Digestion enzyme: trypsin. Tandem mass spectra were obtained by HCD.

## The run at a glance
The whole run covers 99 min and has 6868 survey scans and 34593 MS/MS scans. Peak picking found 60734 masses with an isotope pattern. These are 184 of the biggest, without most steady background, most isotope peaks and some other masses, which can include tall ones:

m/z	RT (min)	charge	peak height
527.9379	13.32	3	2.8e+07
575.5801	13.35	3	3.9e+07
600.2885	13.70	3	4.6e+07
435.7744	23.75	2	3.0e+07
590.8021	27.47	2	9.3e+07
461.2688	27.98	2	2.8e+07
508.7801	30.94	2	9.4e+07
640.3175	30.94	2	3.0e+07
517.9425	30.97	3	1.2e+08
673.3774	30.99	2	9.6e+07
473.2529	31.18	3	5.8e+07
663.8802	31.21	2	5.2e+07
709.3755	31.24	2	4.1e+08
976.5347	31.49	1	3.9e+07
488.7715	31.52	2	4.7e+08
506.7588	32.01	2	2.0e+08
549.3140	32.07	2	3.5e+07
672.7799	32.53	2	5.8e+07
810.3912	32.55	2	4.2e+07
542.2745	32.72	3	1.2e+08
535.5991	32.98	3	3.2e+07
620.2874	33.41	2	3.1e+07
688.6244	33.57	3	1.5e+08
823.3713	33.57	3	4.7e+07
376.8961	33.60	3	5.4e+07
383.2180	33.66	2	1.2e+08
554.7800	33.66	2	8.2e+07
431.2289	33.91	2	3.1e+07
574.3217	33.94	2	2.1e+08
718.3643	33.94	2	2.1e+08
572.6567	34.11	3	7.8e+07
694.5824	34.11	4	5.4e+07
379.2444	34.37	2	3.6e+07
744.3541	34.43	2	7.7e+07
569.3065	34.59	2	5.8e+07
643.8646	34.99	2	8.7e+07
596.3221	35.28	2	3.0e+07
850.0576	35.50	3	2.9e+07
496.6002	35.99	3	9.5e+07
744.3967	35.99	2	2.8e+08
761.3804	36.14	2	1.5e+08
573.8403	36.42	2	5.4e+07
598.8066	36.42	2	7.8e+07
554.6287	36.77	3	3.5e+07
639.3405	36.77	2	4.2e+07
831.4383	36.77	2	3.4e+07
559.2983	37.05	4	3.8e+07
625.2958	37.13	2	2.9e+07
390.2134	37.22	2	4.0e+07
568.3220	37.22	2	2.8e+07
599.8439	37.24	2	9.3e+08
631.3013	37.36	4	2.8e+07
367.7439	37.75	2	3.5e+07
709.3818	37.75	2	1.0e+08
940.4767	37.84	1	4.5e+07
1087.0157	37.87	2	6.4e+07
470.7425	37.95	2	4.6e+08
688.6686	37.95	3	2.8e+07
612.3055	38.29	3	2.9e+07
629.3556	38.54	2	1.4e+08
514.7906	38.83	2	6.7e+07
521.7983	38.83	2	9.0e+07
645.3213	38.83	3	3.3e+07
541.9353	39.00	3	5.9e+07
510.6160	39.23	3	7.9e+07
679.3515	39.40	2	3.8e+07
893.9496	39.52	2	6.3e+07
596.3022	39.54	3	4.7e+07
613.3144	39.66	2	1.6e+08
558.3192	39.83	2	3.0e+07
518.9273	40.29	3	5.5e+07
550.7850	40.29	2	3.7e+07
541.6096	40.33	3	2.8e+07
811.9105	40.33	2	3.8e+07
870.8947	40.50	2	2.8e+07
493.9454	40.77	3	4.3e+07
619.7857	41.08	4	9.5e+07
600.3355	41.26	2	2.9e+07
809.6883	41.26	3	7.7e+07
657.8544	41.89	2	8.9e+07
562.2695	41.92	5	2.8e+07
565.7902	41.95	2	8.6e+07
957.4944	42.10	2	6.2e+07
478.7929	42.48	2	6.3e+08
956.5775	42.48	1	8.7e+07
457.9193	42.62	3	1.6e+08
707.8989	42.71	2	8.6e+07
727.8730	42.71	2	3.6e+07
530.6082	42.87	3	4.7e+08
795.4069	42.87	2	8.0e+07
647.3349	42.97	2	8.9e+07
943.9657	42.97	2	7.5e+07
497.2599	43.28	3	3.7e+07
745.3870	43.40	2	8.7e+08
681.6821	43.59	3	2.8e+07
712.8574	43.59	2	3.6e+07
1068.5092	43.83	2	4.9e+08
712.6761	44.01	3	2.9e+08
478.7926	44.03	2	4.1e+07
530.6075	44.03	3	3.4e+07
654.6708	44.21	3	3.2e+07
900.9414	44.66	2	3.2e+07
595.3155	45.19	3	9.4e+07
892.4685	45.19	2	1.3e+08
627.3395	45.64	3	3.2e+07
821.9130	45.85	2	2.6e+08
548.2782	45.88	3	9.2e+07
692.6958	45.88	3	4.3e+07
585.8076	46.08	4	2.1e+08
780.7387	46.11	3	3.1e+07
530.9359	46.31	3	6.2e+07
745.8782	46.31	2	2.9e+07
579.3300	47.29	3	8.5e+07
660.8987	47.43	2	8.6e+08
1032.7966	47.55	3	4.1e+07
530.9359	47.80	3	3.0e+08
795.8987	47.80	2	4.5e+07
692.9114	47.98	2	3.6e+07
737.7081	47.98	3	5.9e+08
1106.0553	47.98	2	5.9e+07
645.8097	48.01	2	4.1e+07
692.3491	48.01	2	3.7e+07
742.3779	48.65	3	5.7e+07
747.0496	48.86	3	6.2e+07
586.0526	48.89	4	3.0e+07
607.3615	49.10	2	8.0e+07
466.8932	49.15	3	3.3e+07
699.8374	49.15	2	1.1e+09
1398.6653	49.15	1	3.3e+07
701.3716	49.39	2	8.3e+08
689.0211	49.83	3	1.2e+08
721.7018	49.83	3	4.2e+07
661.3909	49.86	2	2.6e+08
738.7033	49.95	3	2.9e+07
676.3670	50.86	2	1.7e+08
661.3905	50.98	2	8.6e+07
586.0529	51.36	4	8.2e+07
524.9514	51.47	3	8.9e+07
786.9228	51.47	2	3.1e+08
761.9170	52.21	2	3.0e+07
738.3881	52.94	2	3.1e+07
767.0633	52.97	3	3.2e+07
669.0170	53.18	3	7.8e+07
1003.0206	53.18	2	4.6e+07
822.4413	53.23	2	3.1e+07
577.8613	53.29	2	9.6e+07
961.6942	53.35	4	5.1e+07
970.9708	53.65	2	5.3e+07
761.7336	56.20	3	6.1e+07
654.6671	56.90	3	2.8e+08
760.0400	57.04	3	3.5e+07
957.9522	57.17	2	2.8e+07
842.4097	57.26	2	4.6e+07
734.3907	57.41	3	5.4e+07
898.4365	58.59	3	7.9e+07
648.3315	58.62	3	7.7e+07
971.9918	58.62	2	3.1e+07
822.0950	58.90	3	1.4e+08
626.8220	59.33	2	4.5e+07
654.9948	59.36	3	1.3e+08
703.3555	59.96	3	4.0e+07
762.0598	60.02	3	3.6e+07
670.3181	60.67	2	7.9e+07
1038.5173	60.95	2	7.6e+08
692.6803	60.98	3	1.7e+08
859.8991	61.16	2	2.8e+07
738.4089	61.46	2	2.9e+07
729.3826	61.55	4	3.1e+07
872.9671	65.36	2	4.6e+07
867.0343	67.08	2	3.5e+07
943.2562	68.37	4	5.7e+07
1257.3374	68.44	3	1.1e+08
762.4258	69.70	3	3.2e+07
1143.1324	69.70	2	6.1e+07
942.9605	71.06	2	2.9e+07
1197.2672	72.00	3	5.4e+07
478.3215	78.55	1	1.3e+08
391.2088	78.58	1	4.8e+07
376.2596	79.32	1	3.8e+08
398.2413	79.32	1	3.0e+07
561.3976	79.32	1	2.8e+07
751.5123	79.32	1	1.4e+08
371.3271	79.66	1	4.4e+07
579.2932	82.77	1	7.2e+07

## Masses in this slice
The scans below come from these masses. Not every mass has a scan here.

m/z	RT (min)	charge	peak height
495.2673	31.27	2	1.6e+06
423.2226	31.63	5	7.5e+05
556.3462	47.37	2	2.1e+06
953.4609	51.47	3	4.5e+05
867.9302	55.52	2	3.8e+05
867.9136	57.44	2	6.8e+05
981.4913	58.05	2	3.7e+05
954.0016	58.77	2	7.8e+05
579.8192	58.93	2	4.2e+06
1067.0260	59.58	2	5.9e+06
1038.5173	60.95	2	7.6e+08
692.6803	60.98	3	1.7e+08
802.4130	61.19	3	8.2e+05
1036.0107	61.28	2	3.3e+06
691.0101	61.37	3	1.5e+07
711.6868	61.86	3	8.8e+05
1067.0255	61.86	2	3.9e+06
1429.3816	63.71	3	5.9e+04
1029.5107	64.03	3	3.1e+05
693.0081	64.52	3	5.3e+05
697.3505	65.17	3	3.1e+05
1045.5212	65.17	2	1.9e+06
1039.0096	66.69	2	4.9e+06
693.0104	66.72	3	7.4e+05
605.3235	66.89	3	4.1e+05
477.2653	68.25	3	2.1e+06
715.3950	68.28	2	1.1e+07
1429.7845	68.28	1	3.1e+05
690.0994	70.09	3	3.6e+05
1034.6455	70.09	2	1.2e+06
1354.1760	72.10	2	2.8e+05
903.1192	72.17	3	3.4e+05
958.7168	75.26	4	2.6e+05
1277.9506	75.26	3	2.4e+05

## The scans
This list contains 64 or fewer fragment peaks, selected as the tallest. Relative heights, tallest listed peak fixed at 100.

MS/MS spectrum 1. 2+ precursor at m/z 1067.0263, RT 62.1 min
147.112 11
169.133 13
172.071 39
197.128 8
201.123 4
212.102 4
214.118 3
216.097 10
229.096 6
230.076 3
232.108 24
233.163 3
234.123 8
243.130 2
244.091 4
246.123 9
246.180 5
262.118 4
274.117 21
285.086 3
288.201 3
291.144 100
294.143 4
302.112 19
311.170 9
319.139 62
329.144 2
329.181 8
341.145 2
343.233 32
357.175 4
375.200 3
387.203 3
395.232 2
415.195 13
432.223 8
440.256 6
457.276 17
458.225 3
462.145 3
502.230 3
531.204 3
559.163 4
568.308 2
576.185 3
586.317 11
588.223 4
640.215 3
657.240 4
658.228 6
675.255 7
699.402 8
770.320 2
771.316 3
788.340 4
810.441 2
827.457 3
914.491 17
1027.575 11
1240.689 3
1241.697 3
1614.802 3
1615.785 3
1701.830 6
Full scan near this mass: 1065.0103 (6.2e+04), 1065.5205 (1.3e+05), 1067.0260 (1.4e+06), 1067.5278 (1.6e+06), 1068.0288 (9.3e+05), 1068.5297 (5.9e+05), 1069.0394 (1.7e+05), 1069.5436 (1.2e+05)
Putative IDs:
1. [+57.0215]-NFLSGSDDNVISQIENPVK (85%)
Peaks accounted for:
147.112 y1
169.133 PV-CO internal
172.071 b1
197.128 PV internal
201.123 LS internal
212.102 NP internal
214.118 NV internal
216.097 SQ internal
230.076 DN internal
244.091 EN internal
246.180 y2
291.144 a2
302.112 b2-NH3
311.170 NPV internal
319.139 b2
329.144 DNV internal
329.181 ISQ internal
341.145 ENP internal
343.233 y3
357.175 IEN internal
415.195 b3-NH3
432.223 b3
457.276 y4
458.225 SQIE internal
502.230 b4-NH3
568.308 y5-H2O
586.317 y5
699.402 y6
810.441 y7-NH3
827.457 y7
914.491 y8
1027.575 y9
1240.689 y11
1241.697 y11 iso1
1614.802 y15
1701.830 y16

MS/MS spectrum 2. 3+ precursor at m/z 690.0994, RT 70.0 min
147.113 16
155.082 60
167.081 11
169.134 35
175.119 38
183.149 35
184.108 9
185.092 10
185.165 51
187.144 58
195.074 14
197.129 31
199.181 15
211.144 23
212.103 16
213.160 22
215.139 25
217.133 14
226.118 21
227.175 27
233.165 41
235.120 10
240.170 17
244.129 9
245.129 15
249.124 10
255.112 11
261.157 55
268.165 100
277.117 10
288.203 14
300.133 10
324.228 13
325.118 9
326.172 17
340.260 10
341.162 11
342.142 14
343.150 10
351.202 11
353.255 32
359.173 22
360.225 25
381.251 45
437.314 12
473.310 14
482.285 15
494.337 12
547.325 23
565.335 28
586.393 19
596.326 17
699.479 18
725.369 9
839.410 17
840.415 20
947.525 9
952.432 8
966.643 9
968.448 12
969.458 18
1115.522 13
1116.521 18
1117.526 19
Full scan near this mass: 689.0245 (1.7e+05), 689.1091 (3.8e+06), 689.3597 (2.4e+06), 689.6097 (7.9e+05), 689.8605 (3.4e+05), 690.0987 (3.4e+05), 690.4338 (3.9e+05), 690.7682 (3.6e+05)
Putative IDs:
1. IVPGLLPSPVEGPIILIVNK (90%)
Peaks accounted for:
147.113 y1
185.165 a2
213.160 b2
244.129 y2-NH3
261.157 y2
360.225 y3
473.310 y4
586.393 y5
699.479 y6
966.643 y9

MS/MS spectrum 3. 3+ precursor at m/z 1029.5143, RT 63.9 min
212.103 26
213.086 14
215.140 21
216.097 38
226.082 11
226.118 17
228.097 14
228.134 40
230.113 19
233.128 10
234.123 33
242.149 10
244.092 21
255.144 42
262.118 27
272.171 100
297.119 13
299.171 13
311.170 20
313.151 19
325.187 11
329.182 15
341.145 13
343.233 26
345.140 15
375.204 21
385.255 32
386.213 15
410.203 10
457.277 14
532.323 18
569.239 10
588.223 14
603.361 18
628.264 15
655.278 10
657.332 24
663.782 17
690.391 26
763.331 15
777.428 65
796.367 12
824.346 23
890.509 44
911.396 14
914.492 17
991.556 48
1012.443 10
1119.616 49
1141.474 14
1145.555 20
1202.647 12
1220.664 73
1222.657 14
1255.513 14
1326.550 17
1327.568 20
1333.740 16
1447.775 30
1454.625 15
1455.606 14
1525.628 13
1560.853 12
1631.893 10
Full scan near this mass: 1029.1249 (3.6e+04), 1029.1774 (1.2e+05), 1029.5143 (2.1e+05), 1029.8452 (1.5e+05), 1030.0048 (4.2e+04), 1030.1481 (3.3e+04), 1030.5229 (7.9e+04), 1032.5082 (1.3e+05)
Putative IDs:
1. TNENEIHSTE[+14.0157]SAQALNLTQTISSAFLPR (75%)
2. TNENE[+14.0157]IHSTESAQALNLTQTISSAFLPR (5%)
Fragments explained for the first candidate:
212.103 TQ-H2O internal
215.140 LT internal
216.097 b2
226.082 NE-H2O internal
228.134 LN internal
230.113 TQ internal
244.092 NE internal
255.144 y2-NH3
272.171 y2
299.171 ALN internal
311.170 NLT-H2O internal
329.182 NLT internal
345.140 b3
385.255 y3
532.323 y4
588.223 b5
603.361 y5
655.278 b12-H2O++
690.391 y6
777.428 y7
890.509 y8
991.556 y9
1119.616 y10
1202.647 y11-H2O
1220.664 y11
1327.568 b12
1333.740 y12
1447.775 y13
1455.606 b13
1560.853 y14
1631.893 y15

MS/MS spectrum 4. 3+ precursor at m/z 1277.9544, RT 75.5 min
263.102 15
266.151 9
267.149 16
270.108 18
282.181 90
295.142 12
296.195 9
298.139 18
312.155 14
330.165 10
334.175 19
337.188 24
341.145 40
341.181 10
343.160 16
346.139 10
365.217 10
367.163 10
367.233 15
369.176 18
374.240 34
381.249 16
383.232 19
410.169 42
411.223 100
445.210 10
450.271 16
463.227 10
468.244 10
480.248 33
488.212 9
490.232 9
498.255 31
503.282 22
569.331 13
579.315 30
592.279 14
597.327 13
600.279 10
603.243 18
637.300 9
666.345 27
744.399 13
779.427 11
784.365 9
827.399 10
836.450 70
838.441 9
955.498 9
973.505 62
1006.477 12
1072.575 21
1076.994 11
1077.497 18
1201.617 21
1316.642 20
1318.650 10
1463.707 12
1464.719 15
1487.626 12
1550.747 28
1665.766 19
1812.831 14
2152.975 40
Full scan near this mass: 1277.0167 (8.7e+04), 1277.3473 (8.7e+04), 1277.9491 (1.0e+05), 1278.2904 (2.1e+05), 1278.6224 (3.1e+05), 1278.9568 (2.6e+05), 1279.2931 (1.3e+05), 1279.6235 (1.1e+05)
Putative IDs:
1. VVPALESVFFDLNFTPNEFDSFDEVHGLYEGGIK (90%)
Peaks accounted for:
282.181 PAL internal
296.195 b3
312.155 LES-H2O internal
330.165 LES internal
334.175 SVF internal
341.145 PNE internal
343.160 DLN internal
367.233 b4
374.240 y4
381.249 VPAL internal
410.169 FFD internal
411.223 PALE internal
488.212 PNEF internal
498.255 PALES internal
503.282 y5
603.243 PNEFD internal
666.345 y6
779.427 y7
836.450 y8
955.498 y9-H2O
973.505 y9
1072.575 y10
1076.994 y19++
1077.497 y19++ iso1
1201.617 y11
1316.642 y12
1463.707 y13
1464.719 y13 iso1
1550.747 y14
1665.766 y15
1812.831 y16
2152.975 y19

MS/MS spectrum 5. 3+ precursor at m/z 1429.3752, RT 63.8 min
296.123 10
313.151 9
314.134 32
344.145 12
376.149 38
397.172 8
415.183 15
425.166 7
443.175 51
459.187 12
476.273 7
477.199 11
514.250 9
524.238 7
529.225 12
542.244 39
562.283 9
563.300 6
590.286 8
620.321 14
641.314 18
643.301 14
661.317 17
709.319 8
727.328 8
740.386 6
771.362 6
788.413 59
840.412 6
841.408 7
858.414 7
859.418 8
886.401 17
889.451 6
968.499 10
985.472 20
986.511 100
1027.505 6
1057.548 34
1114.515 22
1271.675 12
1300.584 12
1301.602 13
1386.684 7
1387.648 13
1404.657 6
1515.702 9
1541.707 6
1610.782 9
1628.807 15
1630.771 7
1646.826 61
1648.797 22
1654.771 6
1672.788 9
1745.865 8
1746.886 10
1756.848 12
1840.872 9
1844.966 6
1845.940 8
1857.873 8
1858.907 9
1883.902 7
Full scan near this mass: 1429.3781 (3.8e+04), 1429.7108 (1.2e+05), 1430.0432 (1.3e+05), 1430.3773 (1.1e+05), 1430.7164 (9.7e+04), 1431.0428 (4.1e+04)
Putative IDs: not identified

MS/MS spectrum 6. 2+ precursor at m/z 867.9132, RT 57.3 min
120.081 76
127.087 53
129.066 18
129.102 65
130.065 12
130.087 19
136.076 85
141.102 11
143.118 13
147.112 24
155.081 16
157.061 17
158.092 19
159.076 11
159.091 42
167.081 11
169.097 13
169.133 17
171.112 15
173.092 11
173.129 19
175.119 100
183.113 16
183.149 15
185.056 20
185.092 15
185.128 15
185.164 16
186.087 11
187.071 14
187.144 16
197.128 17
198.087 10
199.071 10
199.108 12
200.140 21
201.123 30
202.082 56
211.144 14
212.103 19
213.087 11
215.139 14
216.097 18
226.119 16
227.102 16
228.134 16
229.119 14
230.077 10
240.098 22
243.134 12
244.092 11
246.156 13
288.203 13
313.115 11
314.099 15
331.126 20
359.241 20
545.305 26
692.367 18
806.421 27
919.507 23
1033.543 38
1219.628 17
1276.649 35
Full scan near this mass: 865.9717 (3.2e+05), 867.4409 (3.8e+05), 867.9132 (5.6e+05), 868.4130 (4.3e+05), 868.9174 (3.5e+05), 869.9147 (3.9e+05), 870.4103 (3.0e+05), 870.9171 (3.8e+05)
Putative IDs:
1. SNEQGWNLNFGELAR (99%)
Peaks accounted for:
120.081 Imm-F
158.092 y1-NH3
159.076 GE-CO internal
159.091 Imm-W
175.119 y1
185.056 b2-NH3
185.128 LA internal
186.087 QG internal
187.071 GE internal
200.140 NL-CO internal
202.082 b2
215.139 EL-CO internal
216.097 NE-CO internal
228.134 NL internal
243.134 EL internal
244.092 NE internal
246.156 y2
313.115 b3-H2O
314.099 b3-NH3
331.126 b3
359.241 y3
545.305 y5
692.367 y6
806.421 y7
919.507 y8
1033.543 y9
1219.628 y10
1276.649 y11

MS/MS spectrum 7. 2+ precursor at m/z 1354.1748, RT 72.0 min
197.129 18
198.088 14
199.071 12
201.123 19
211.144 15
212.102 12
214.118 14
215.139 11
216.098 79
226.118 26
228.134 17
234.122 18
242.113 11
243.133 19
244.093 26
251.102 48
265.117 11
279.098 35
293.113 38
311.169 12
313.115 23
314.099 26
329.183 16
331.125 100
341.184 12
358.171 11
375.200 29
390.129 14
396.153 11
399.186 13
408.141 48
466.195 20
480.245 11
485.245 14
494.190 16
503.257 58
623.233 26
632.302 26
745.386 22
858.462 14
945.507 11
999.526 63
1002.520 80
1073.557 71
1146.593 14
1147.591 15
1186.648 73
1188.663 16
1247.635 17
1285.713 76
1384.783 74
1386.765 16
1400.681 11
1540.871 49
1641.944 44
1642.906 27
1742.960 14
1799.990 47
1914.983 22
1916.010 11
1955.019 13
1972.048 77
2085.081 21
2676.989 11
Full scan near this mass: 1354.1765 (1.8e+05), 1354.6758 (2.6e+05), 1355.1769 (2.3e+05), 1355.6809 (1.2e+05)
Putative IDs:
1. SQDYEIGDGTTGVVVLAGSLLEQAER (99%)
Peaks accounted for:
198.088 b2-H2O
199.071 b2-NH3
201.123 SL internal
215.139 EI-CO internal
216.098 b2
243.133 EI internal
244.093 QD internal
251.102 DY-CO internal
265.117 YE-CO internal
279.098 DY internal
293.113 YE internal
313.115 b3-H2O
314.099 b3-NH3
329.183 LAGS internal
331.125 b3
358.171 y3-NH3
375.200 y3
390.129 DYE-H2O internal
408.141 DYE internal
466.195 a4
485.245 y4-H2O
494.190 b4
503.257 y4
623.233 b5
632.302 y5
745.386 y6
858.462 y7
945.507 y8
1002.520 y9
1073.557 y10
1186.648 y11
1285.713 y12
1384.783 y13
1540.871 y15
1641.944 y16
1742.960 y17
1799.990 y18
1955.019 y20-NH3
1972.048 y20

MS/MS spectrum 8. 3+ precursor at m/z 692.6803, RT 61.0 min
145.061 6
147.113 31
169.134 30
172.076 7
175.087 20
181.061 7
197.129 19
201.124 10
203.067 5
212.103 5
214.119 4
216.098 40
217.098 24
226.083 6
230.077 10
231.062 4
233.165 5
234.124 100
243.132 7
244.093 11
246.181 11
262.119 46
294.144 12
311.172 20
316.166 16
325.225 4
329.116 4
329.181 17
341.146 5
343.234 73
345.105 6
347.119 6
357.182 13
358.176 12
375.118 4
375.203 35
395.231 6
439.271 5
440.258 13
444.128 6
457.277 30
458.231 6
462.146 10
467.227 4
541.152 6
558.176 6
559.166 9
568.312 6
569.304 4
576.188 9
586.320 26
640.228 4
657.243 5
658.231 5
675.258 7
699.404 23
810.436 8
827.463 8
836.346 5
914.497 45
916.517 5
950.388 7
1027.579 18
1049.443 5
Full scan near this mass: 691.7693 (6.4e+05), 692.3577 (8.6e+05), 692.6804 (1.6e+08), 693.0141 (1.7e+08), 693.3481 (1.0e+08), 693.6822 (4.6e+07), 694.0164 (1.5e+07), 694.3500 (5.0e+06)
Relative to scan 1, the neutral mass is about 57.02 Da lighter. Recurring here: that scan's y2, y3, y4, y5, y6, y7, y8 and y9. Moved by the same mass: that scan's b2 to 262.119, b3 to 375.203.
Putative IDs:
1. NFLSGSDDNVISQIENPVK (99%)
Peaks accounted for:
145.061 SG internal
147.113 y1
169.134 PV-CO internal
197.129 PV internal
201.124 LS internal
203.067 SD internal
212.103 NP internal
214.119 NV internal
216.098 SQ internal
226.083 EN-H2O internal
230.077 DN internal
231.062 DD internal
234.124 a2
243.132 IE internal
244.093 EN internal
246.181 y2
262.119 b2
311.172 NPV internal
325.225 y3-H2O
329.181 ISQ internal
341.146 ENP internal
343.234 y3
345.105 DDN internal
347.119 SGSD internal
358.176 b3-NH3
375.203 b3
457.277 y4
568.312 y5-H2O
586.320 y5
699.404 y6
810.436 y7-NH3
827.463 y7
836.346 b8
914.497 y8
950.388 b9
1027.579 y9

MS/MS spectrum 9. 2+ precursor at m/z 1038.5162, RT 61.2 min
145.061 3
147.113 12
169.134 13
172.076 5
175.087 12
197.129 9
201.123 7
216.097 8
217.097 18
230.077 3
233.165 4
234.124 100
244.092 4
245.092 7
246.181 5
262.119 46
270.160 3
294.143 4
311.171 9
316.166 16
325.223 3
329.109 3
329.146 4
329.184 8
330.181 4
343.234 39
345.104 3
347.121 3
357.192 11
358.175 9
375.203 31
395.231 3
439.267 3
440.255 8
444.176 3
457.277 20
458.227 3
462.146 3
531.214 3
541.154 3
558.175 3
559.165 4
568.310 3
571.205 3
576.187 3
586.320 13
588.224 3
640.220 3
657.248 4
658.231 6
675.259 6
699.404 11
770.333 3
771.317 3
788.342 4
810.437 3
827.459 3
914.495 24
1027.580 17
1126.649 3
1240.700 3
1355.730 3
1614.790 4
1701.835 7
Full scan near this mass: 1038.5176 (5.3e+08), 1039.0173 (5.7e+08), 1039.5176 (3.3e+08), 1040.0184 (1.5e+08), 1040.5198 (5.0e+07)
Same neutral mass as scan 8, at another charge and at about the same time. The peaks in common include that scan's y2, y3, y4, y5, y6, y7, y8 and y9.
Putative IDs:
1. NFLSGSDDNVISQIENPVK (99%)
Peaks accounted for:
145.061 SG internal
147.113 y1
169.134 PV-CO internal
197.129 PV internal
201.123 LS internal
216.097 SQ internal
230.077 DN internal
234.124 a2
244.092 EN internal
245.092 b2-NH3
246.181 y2
262.119 b2
311.171 NPV internal
325.223 y3-H2O
329.146 DNV internal
329.184 ISQ internal
343.234 y3
345.104 DDN internal
347.121 SGSD internal
357.192 b3-H2O
358.175 b3-NH3
375.203 b3
439.267 y4-H2O
440.255 y4-NH3
444.176 DDNV internal
457.277 y4
458.227 SQIE internal
568.310 y5-H2O
586.320 y5
699.404 y6
810.437 y7-NH3
827.459 y7
914.495 y8
1027.580 y9
1126.649 y10
1240.700 y11
1614.790 y15
1701.835 y16

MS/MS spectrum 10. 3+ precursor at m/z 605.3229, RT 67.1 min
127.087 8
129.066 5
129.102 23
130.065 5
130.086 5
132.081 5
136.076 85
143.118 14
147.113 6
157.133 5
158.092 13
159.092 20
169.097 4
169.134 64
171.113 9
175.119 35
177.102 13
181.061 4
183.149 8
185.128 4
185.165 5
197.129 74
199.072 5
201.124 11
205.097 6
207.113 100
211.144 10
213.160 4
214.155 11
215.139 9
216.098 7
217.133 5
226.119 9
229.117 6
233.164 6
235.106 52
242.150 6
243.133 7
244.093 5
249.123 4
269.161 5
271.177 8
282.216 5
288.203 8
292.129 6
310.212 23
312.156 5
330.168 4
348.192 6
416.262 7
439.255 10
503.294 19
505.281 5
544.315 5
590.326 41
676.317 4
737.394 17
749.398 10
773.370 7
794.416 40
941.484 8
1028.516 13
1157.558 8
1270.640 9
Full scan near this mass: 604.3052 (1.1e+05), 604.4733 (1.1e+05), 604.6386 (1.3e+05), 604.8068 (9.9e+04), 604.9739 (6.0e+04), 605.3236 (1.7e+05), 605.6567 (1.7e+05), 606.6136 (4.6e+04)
Putative IDs:
1. AYLPVIESFGFSSQLR (99%)
Peaks accounted for:
136.076 Imm-Y
158.092 y1-NH3
169.134 PV-CO internal
175.119 y1
177.102 FG-CO internal
183.149 LP-CO internal
185.165 VI-CO internal
197.129 PV internal
205.097 FG internal
207.113 a2
211.144 LP internal
213.160 VI internal
214.155 QL-CO internal
215.139 IE-CO internal
216.098 SQ internal
235.106 b2
242.150 QL internal
243.133 IE internal
271.177 y2-NH3
288.203 y2
292.129 SFG internal
310.212 LPV internal
312.156 IES-H2O internal
330.168 IES internal
348.192 b3
416.262 y3
439.255 PVIE internal
503.294 y4
544.315 b5
590.326 y5
737.394 y6
794.416 y7
941.484 y8
1028.516 y9
1157.558 y10
1270.640 y11

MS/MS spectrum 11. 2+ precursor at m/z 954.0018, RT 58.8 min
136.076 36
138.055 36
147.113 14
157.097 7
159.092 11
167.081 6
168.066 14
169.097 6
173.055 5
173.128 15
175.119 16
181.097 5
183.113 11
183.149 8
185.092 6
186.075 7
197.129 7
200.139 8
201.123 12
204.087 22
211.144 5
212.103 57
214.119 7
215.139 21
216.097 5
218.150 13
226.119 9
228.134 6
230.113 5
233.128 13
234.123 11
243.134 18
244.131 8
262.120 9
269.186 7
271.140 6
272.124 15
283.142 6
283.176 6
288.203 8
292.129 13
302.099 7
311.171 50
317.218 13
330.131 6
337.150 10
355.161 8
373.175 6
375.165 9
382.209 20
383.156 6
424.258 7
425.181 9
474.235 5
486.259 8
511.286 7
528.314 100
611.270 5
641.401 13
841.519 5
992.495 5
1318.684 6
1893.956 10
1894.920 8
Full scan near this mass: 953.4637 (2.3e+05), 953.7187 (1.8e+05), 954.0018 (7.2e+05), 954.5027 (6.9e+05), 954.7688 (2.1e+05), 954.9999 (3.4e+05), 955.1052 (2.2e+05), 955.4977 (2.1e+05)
Putative IDs:
1. LEDGVNFYQTVIPNVAK (90%)
Peaks accounted for:
136.076 Imm-Y
147.113 y1
200.139 y2-H2O
201.123 y2-NH3
215.139 a2
218.150 y2
243.134 b2
271.140 GVN internal
272.124 DGV internal
302.099 EDG internal
311.171 PNV internal
317.218 y3
382.209 PNVA internal
424.258 VIPN internal
425.181 NFY internal
511.286 y5-NH3
528.314 y5
611.270 b6-NH3
641.401 y6
841.519 y8

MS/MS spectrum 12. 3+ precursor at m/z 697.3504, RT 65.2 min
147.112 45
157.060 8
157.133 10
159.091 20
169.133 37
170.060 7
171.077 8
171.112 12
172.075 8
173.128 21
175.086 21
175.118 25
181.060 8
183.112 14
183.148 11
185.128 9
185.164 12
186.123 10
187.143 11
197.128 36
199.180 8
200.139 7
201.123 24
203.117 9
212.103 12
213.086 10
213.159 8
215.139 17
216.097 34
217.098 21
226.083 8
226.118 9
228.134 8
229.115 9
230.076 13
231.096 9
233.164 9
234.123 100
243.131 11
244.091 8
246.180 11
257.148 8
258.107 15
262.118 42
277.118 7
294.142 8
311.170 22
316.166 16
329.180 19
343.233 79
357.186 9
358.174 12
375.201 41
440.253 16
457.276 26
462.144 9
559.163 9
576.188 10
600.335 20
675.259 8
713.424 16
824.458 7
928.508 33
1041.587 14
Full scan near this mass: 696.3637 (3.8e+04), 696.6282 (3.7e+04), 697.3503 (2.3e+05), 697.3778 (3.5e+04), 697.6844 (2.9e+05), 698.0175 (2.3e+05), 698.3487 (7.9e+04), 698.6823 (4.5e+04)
Relative to scan 8, this peptide measures about 14.01 Da heavier. Recurring here: scan 8's b2, b3, y1, y2, y3 and y4. Shifted by that mass: scan 8's y5 to 600.335, y6 to 713.424, y8 to 928.508, y9 to 1041.587.
Putative IDs:
1. NFLSGSDDNVISQIE[+14.0157]NPVK (90%)
Peaks accounted for:
147.112 y1
169.133 PV-CO internal
173.128 LS-CO internal
183.112 LS-H2O internal
185.164 VI-CO internal
197.128 PV internal
201.123 LS internal
212.103 NP internal
213.159 VI internal
216.097 SQ internal
230.076 DN internal
234.123 a2
246.180 y2
257.148 IE[+14.0157] internal
258.107 E[+14.0157]N internal
262.118 b2
311.170 NPV internal
329.180 ISQ internal
343.233 y3
358.174 b3-NH3
375.201 b3
440.253 y4-NH3
457.276 y4
600.335 y5
713.424 y6
928.508 y8
1041.587 y9

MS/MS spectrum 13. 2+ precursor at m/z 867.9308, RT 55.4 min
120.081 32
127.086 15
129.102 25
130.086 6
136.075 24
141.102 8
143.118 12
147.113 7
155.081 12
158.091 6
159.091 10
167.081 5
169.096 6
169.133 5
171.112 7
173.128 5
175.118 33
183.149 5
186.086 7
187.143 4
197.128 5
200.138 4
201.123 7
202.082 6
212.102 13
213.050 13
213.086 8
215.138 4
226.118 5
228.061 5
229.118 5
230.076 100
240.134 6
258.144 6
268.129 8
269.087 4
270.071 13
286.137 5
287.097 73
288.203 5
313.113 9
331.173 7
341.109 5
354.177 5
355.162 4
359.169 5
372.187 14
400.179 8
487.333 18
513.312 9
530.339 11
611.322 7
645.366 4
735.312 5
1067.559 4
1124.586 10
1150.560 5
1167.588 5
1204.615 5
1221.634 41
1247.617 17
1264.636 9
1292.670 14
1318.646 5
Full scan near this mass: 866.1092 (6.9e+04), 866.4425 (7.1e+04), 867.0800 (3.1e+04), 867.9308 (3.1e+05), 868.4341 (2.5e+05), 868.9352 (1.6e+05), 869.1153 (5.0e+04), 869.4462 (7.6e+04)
Putative IDs: no confident match

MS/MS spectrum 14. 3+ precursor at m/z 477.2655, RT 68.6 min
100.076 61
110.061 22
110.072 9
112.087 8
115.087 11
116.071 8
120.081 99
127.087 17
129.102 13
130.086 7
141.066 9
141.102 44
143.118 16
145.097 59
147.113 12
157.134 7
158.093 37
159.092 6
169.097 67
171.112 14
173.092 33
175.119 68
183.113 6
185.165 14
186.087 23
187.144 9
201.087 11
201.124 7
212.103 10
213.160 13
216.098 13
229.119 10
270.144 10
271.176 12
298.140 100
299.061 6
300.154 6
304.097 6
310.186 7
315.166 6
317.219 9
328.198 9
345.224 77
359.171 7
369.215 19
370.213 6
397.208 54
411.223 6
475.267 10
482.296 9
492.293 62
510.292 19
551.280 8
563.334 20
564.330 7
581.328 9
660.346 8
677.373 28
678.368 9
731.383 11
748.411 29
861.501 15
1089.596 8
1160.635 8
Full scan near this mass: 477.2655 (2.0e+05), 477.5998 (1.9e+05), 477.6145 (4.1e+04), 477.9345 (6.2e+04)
Putative IDs:
1. ATPAEVLANAFGLR (99%)
Peaks accounted for:
112.087 Imm-R-NH3
120.081 Imm-F
141.102 PA-CO internal
143.118 GL-CO internal
145.097 a2
158.093 y1-NH3
169.097 PA internal
171.112 GL internal
173.092 b2
175.119 y1
185.165 VL-CO internal
186.087 AN internal
201.087 AE internal
201.124 EV-CO internal
213.160 VL internal
229.119 EV internal
270.144 b3
271.176 y2-NH3
298.140 PAE internal
300.154 AEV internal
328.198 y3-NH3
345.224 y3
397.208 PAEV internal
475.267 y4-NH3
492.293 y4
510.292 PAEVL internal
551.280 b6-H2O
563.334 y5
581.328 PAEVLA internal
660.346 y6-NH3
677.373 y6
731.383 y7-NH3
748.411 y7
861.501 y8
1089.596 y10
1160.635 y11

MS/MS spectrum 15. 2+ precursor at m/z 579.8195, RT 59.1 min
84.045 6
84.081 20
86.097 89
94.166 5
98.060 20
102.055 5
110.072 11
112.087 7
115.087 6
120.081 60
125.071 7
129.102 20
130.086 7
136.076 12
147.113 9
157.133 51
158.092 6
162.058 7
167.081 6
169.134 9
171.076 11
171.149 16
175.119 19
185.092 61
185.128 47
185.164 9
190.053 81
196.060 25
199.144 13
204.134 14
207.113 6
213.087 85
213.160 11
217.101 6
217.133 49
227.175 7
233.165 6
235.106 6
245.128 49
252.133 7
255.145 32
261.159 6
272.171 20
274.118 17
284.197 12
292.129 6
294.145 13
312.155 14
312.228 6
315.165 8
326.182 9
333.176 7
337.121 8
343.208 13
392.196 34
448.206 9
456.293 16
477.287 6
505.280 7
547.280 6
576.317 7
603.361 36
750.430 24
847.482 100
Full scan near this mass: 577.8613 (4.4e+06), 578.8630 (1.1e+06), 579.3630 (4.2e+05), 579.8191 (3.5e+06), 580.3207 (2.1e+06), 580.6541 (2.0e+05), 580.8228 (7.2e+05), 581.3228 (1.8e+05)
Putative IDs:
1. DPVPFFLAPR (99%)
Peaks accounted for:
86.097 Imm-L/I
112.087 Imm-R-NH3
120.081 Imm-F
157.133 LA-CO internal
158.092 y1-NH3
175.119 y1
185.092 a2
185.128 LA internal
213.087 b2
217.133 PF-CO internal
233.165 FL-CO internal
245.128 PF internal
255.145 y2-NH3
261.159 FL internal
272.171 y2
294.145 b3-H2O
312.155 b3
326.182 y3-NH3
343.208 y3
392.196 PFF internal
456.293 y4
505.280 PFFL internal
576.317 PFFLA internal
603.361 y5
750.430 y6
847.482 y7

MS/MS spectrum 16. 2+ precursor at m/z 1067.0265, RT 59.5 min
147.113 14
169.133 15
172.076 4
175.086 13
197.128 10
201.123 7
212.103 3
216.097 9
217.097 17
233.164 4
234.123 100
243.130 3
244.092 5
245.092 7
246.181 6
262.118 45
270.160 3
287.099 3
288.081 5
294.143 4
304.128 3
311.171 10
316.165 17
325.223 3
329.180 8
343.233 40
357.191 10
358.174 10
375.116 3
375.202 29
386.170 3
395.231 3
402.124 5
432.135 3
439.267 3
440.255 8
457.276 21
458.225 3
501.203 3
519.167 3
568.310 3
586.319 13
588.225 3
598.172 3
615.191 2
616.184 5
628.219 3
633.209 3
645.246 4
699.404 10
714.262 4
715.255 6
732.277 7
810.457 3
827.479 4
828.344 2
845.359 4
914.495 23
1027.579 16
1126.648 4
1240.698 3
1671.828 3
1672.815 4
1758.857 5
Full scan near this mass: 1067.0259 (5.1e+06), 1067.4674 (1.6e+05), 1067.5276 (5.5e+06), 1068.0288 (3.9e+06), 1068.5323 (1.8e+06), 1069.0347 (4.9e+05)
Putative IDs:
1. NFLSGSD[+57.0215]DNVISQIENPVK (40%)
2. NFLSGSDD[+57.0215]NVISQIENPVK (35%)
Fragments explained for the first candidate:
147.113 y1
169.133 PV-CO internal
197.128 PV internal
201.123 LS internal
212.103 NP internal
216.097 SQ internal
234.123 a2
244.092 EN internal
245.092 b2-NH3
246.181 y2
262.118 b2
288.081 D[+57.0215]D internal
311.171 NPV internal
325.223 y3-H2O
329.180 ISQ internal
343.233 y3
357.191 b3-H2O
358.174 b3-NH3
375.116 SD[+57.0215]D internal
375.202 b3
402.124 D[+57.0215]DN internal
432.135 GSD[+57.0215]D internal
439.267 y4-H2O
440.255 y4-NH3
457.276 y4
458.225 SQIE internal
568.310 y5-H2O
586.319 y5
699.404 y6
914.495 y8
1027.579 y9
1126.648 y10
1240.698 y11
1671.828 y15
1758.857 y16

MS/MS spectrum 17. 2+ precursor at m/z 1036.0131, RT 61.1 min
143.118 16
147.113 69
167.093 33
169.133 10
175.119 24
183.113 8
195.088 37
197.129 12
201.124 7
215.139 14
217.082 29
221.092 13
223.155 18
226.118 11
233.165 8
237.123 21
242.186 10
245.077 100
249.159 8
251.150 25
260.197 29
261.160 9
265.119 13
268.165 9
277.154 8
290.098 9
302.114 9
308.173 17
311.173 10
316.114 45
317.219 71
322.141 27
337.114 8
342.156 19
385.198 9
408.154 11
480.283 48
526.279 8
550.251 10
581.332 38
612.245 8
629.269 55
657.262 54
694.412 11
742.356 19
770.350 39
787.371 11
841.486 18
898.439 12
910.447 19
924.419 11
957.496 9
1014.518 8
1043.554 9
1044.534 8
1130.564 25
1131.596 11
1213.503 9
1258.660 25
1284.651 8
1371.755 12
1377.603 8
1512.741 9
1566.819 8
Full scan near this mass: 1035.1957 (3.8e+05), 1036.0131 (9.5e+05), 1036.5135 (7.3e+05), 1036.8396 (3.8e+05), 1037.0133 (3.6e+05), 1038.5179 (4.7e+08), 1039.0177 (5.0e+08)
Putative IDs:
1. DEAFGHLK[+43.0058]SSDFLTYGLK (90%)
Peaks accounted for:
147.113 y1
167.093 GH-CO internal
195.088 GH internal
197.129 LT-H2O internal
215.139 LT internal
217.082 a2
221.092 YG internal
223.155 HL-CO internal
233.165 FL-CO internal
237.123 TY-CO internal
242.186 y2-H2O
245.077 b2
251.150 HL internal
260.197 y2
261.160 FL internal
265.119 TY internal
290.098 SSD internal
308.173 GHL internal
316.114 b3
317.219 y3
322.141 TYG internal
342.156 FGH internal
480.283 y4
581.332 y5
629.269 a6
657.262 b6
694.412 y6
742.356 a7
770.350 b7
787.371 b14-H2O++
841.486 y7
924.419 b8-NH3
1043.554 y9
1130.564 y10
1213.503 b11-NH3
1284.651 y11-NH3
1377.603 b12

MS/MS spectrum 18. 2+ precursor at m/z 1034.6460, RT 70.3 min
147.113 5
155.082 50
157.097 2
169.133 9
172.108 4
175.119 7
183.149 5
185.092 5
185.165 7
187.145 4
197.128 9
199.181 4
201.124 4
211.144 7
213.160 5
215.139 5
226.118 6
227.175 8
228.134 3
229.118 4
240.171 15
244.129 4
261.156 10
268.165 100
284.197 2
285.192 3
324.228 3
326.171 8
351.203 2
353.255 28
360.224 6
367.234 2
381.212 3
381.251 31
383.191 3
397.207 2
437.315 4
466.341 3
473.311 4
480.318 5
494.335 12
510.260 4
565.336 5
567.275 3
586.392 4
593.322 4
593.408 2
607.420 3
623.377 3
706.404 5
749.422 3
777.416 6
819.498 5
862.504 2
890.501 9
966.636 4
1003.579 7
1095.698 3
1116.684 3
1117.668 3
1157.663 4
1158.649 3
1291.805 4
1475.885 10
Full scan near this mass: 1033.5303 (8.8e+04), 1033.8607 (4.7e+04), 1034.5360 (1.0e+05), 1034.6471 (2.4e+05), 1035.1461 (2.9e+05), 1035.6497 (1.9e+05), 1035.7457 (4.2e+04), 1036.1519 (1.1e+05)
Same neutral mass as scan 2, at another charge and at about the same time. The peaks in common include that scan's b2, y1, y2, y3, y4, y5 and y9.
Putative IDs:
1. IVPGLLPSPVEGPIILIVNK (99%)
Peaks accounted for:
147.113 y1
185.165 a2
213.160 b2
244.129 y2-NH3
261.156 y2
360.224 y3
367.234 b4
473.311 y4
480.318 b5
586.392 y5
593.408 b6
966.636 y9
1291.805 y12
1475.885 y14

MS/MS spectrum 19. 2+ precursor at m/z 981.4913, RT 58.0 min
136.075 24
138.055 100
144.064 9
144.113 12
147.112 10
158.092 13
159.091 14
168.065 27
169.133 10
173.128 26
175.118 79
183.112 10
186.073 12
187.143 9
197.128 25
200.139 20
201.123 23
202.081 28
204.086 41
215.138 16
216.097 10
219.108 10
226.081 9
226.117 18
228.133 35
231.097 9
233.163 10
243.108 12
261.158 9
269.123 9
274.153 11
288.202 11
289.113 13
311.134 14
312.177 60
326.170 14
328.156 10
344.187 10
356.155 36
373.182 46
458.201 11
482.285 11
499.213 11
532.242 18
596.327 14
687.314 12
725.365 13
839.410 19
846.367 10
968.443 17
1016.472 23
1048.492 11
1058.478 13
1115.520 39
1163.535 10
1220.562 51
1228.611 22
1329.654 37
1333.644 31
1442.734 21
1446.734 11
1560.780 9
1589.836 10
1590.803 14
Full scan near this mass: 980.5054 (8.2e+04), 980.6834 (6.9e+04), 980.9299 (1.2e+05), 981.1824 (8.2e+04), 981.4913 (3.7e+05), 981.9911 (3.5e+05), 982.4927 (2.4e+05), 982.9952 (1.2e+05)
Putative IDs:
1. SSNLNLLGFGINAENNER (98%)
Peaks accounted for:
158.092 y1-NH3
175.118 y1
289.113 b3
499.213 b5-NH3
532.242 y4
846.367 y7
1016.472 y9
1163.535 y10
1220.562 y11
1333.644 y12
1446.734 y13
1560.780 y14

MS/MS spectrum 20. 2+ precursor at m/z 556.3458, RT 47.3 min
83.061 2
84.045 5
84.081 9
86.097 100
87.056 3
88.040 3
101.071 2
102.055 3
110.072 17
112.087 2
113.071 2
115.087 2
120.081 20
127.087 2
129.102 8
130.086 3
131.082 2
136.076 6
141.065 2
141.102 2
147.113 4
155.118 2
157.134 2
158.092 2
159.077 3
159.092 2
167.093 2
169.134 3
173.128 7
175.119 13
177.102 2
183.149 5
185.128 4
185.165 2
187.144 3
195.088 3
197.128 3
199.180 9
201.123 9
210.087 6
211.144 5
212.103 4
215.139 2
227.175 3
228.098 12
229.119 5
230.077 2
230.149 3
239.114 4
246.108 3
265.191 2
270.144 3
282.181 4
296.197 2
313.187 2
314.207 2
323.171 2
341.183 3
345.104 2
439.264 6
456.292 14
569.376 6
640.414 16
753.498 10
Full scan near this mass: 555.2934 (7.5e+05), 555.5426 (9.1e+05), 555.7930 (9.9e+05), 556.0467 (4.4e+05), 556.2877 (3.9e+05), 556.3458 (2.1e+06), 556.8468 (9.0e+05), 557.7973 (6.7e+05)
Putative IDs:
1. ASSLLAIPLAR (99%)
Peaks accounted for:
86.097 Imm-L/I
112.087 Imm-R-NH3
131.082 a2
141.065 b2-H2O
157.134 LA-CO internal
158.092 y1-NH3
159.077 b2
173.128 SL-CO internal
175.119 y1
183.149 IP-CO internal
185.128 LA internal
199.180 LL-CO internal
201.123 SL internal
211.144 IP internal
227.175 LL internal
228.098 b3-H2O
246.108 b3
282.181 AIP internal
296.197 SLL-H2O internal
314.207 SLL internal
341.183 b4-H2O
439.264 y4-NH3
456.292 y4
569.376 y5
640.414 y6
753.498 y7

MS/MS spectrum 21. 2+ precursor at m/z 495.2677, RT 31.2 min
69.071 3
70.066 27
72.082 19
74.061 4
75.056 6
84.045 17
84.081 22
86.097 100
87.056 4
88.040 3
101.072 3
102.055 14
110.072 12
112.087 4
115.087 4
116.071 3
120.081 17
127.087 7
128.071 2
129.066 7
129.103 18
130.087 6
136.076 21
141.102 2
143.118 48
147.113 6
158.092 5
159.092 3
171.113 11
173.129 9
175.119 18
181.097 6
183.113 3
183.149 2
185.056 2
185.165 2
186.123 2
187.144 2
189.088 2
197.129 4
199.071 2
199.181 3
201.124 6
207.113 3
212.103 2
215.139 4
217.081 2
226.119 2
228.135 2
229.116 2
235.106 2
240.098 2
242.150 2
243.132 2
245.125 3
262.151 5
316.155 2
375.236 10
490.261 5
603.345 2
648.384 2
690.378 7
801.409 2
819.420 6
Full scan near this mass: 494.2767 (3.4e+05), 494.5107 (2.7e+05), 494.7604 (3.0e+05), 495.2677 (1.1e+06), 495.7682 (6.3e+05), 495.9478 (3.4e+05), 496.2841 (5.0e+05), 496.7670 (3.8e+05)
Putative IDs:
1. GIESLDLSR (45%)
2. GLESLDLSR (45%)
3. GISEIDLSR (5%)
Fragments explained for the first candidate:
84.045 Imm-E-H2O
86.097 Imm-L/I
88.040 Imm-D
102.055 Imm-E
112.087 Imm-R-NH3
143.118 a2
158.092 y1-NH3
171.113 b2
173.129 SL-CO internal
175.119 y1
183.113 SL-H2O internal
189.088 ES-CO internal
199.071 ES-H2O internal
201.124 SL internal
215.139 IE-CO internal
217.081 ES internal
243.132 IE internal
245.125 y2-NH3
262.151 y2
375.236 y3
490.261 y4
603.345 y5
690.378 y6
801.409 y7-H2O
819.420 y7

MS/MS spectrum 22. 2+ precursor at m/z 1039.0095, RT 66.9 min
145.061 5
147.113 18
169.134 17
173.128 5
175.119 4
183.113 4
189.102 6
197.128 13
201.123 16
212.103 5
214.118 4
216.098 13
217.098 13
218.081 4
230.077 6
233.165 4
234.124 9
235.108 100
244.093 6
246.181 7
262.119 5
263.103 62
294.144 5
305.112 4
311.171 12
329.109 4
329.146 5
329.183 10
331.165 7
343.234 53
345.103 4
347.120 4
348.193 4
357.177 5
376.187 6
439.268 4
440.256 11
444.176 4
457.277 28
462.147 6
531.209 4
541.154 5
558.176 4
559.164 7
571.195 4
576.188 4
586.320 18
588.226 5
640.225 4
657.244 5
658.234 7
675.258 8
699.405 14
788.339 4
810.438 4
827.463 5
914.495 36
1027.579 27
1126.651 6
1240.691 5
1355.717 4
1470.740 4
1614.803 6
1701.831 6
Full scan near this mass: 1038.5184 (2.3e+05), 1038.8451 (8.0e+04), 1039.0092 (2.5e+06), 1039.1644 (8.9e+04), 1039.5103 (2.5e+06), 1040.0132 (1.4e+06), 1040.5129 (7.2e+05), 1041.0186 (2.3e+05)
Compared with scan 8, this peptide measures about 0.99 Da heavier. Shared peaks include scan 8's y2, y3, y4, y5, y6, y7, y8 and y9. Moved by the same mass: scan 8's b2 to 263.103, b3 to 376.187.
Putative IDs:
1. N[+0.9840]FLSGSDDNVISQIENPVK (98%)
Peaks accounted for:
145.061 SG internal
147.113 y1
169.134 PV-CO internal
173.128 LS-CO internal
183.113 LS-H2O internal
197.128 PV internal
201.123 LS internal
212.103 NP internal
214.118 NV internal
216.098 SQ internal
230.077 DN internal
235.108 a2
244.093 EN internal
246.181 y2
263.103 b2
311.171 NPV internal
329.146 DNV internal
329.183 ISQ internal
343.234 y3
345.103 DDN internal
347.120 SGSD internal
348.193 a3
357.177 IEN internal
376.187 b3
439.268 y4-H2O
444.176 DDNV internal
457.277 y4
586.320 y5
699.405 y6
810.438 y7-NH3
827.463 y7
914.495 y8
1027.579 y9
1126.651 y10
1240.691 y11
1355.717 y12
1470.740 y13
1614.803 y15
1701.831 y16

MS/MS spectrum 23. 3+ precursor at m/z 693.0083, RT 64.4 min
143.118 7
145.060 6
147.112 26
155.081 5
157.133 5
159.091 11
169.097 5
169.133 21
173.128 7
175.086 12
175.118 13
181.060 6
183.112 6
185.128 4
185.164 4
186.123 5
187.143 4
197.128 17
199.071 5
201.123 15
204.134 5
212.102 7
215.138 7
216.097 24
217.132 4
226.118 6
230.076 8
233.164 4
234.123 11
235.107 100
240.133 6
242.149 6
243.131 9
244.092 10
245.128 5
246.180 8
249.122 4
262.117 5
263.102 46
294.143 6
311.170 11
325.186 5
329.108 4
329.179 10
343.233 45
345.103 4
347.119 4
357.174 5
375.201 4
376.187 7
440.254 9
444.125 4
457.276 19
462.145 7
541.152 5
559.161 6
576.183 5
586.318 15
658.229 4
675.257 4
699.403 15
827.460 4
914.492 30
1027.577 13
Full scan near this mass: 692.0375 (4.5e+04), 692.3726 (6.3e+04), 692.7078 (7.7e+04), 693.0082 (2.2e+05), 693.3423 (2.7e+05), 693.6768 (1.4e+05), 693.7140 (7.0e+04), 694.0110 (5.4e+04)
The same neutral mass as scan 22, in a different charge state, but 2 min earlier. The peaks in common include scan 22's y2, y3, y4, y5, y6, y7, y8 and y9.
Putative IDs:
1. N[+0.9840]FLSGSDDNVISQIENPVK (75%)
2. NFLSGSDDN[+0.9840]VISQIENPVK (20%)
Fragments explained for the first candidate:
145.060 SG internal
147.112 y1
169.133 PV-CO internal
173.128 LS-CO internal
183.112 LS-H2O internal
197.128 PV internal
201.123 LS internal
212.102 NP internal
215.138 IE-CO internal
216.097 SQ internal
230.076 DN internal
235.107 a2
242.149 QI internal
243.131 IE internal
244.092 EN internal
246.180 y2
263.102 b2
311.170 NPV internal
329.179 ISQ internal
343.233 y3
345.103 DDN internal
347.119 SGSD internal
357.174 IEN internal
376.187 b3
440.254 y4-NH3
457.276 y4
586.318 y5
699.403 y6
827.460 y7
914.492 y8
1027.577 y9

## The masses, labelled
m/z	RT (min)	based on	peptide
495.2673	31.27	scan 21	GIESLDLSR (I or L uncertain)
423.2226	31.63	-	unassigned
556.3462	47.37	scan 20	ASSLLAIPLAR
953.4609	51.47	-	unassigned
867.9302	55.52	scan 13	unassigned
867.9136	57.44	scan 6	SNEQGWNLNFGELAR
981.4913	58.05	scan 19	SSNLNLLGFGINAENNER
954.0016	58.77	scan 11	LEDGVNFYQTVIPNVAK
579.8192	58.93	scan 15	DPVPFFLAPR
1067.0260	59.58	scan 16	NFLSGSD[+57.0215]DNVISQIENPVK (only a guess)
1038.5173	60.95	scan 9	NFLSGSDDNVISQIENPVK
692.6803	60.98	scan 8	NFLSGSDDNVISQIENPVK
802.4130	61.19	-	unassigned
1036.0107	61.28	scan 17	DEAFGHLK[+43.0058]SSDFLTYGLK
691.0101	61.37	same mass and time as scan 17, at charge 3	DEAFGHLK[+43.0058]SSDFLTYGLK
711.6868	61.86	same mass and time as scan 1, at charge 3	[+57.0215]-NFLSGSDDNVISQIENPVK
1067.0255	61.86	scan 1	[+57.0215]-NFLSGSDDNVISQIENPVK
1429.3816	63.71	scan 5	unassigned
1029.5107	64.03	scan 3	TNENEIHSTE[+14.0157]SAQALNLTQTISSAFLPR (uncertain)
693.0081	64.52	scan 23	N[+0.9840]FLSGSDDNVISQIENPVK (site uncertain)
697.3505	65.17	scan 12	NFLSGSDDNVISQIE[+14.0157]NPVK
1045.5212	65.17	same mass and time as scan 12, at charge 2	NFLSGSDDNVISQIE[+14.0157]NPVK
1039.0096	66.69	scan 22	N[+0.9840]FLSGSDDNVISQIENPVK
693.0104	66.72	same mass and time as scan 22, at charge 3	N[+0.9840]FLSGSDDNVISQIENPVK
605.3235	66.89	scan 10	AYLPVIESFGFSSQLR
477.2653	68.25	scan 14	ATPAEVLANAFGLR
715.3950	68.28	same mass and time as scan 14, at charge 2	ATPAEVLANAFGLR
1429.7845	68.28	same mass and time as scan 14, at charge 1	ATPAEVLANAFGLR
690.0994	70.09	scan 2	IVPGLLPSPVEGPIILIVNK
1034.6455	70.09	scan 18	IVPGLLPSPVEGPIILIVNK
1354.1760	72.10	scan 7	SQDYEIGDGTTGVVVLAGSLLEQAER
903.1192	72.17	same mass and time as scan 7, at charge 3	SQDYEIGDGTTGVVVLAGSLLEQAER
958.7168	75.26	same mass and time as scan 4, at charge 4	VVPALESVFFDLNFTPNEFDSFDEVHGLYEGGIK
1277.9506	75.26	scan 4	VVPALESVFFDLNFTPNEFDSFDEVHGLYEGGIK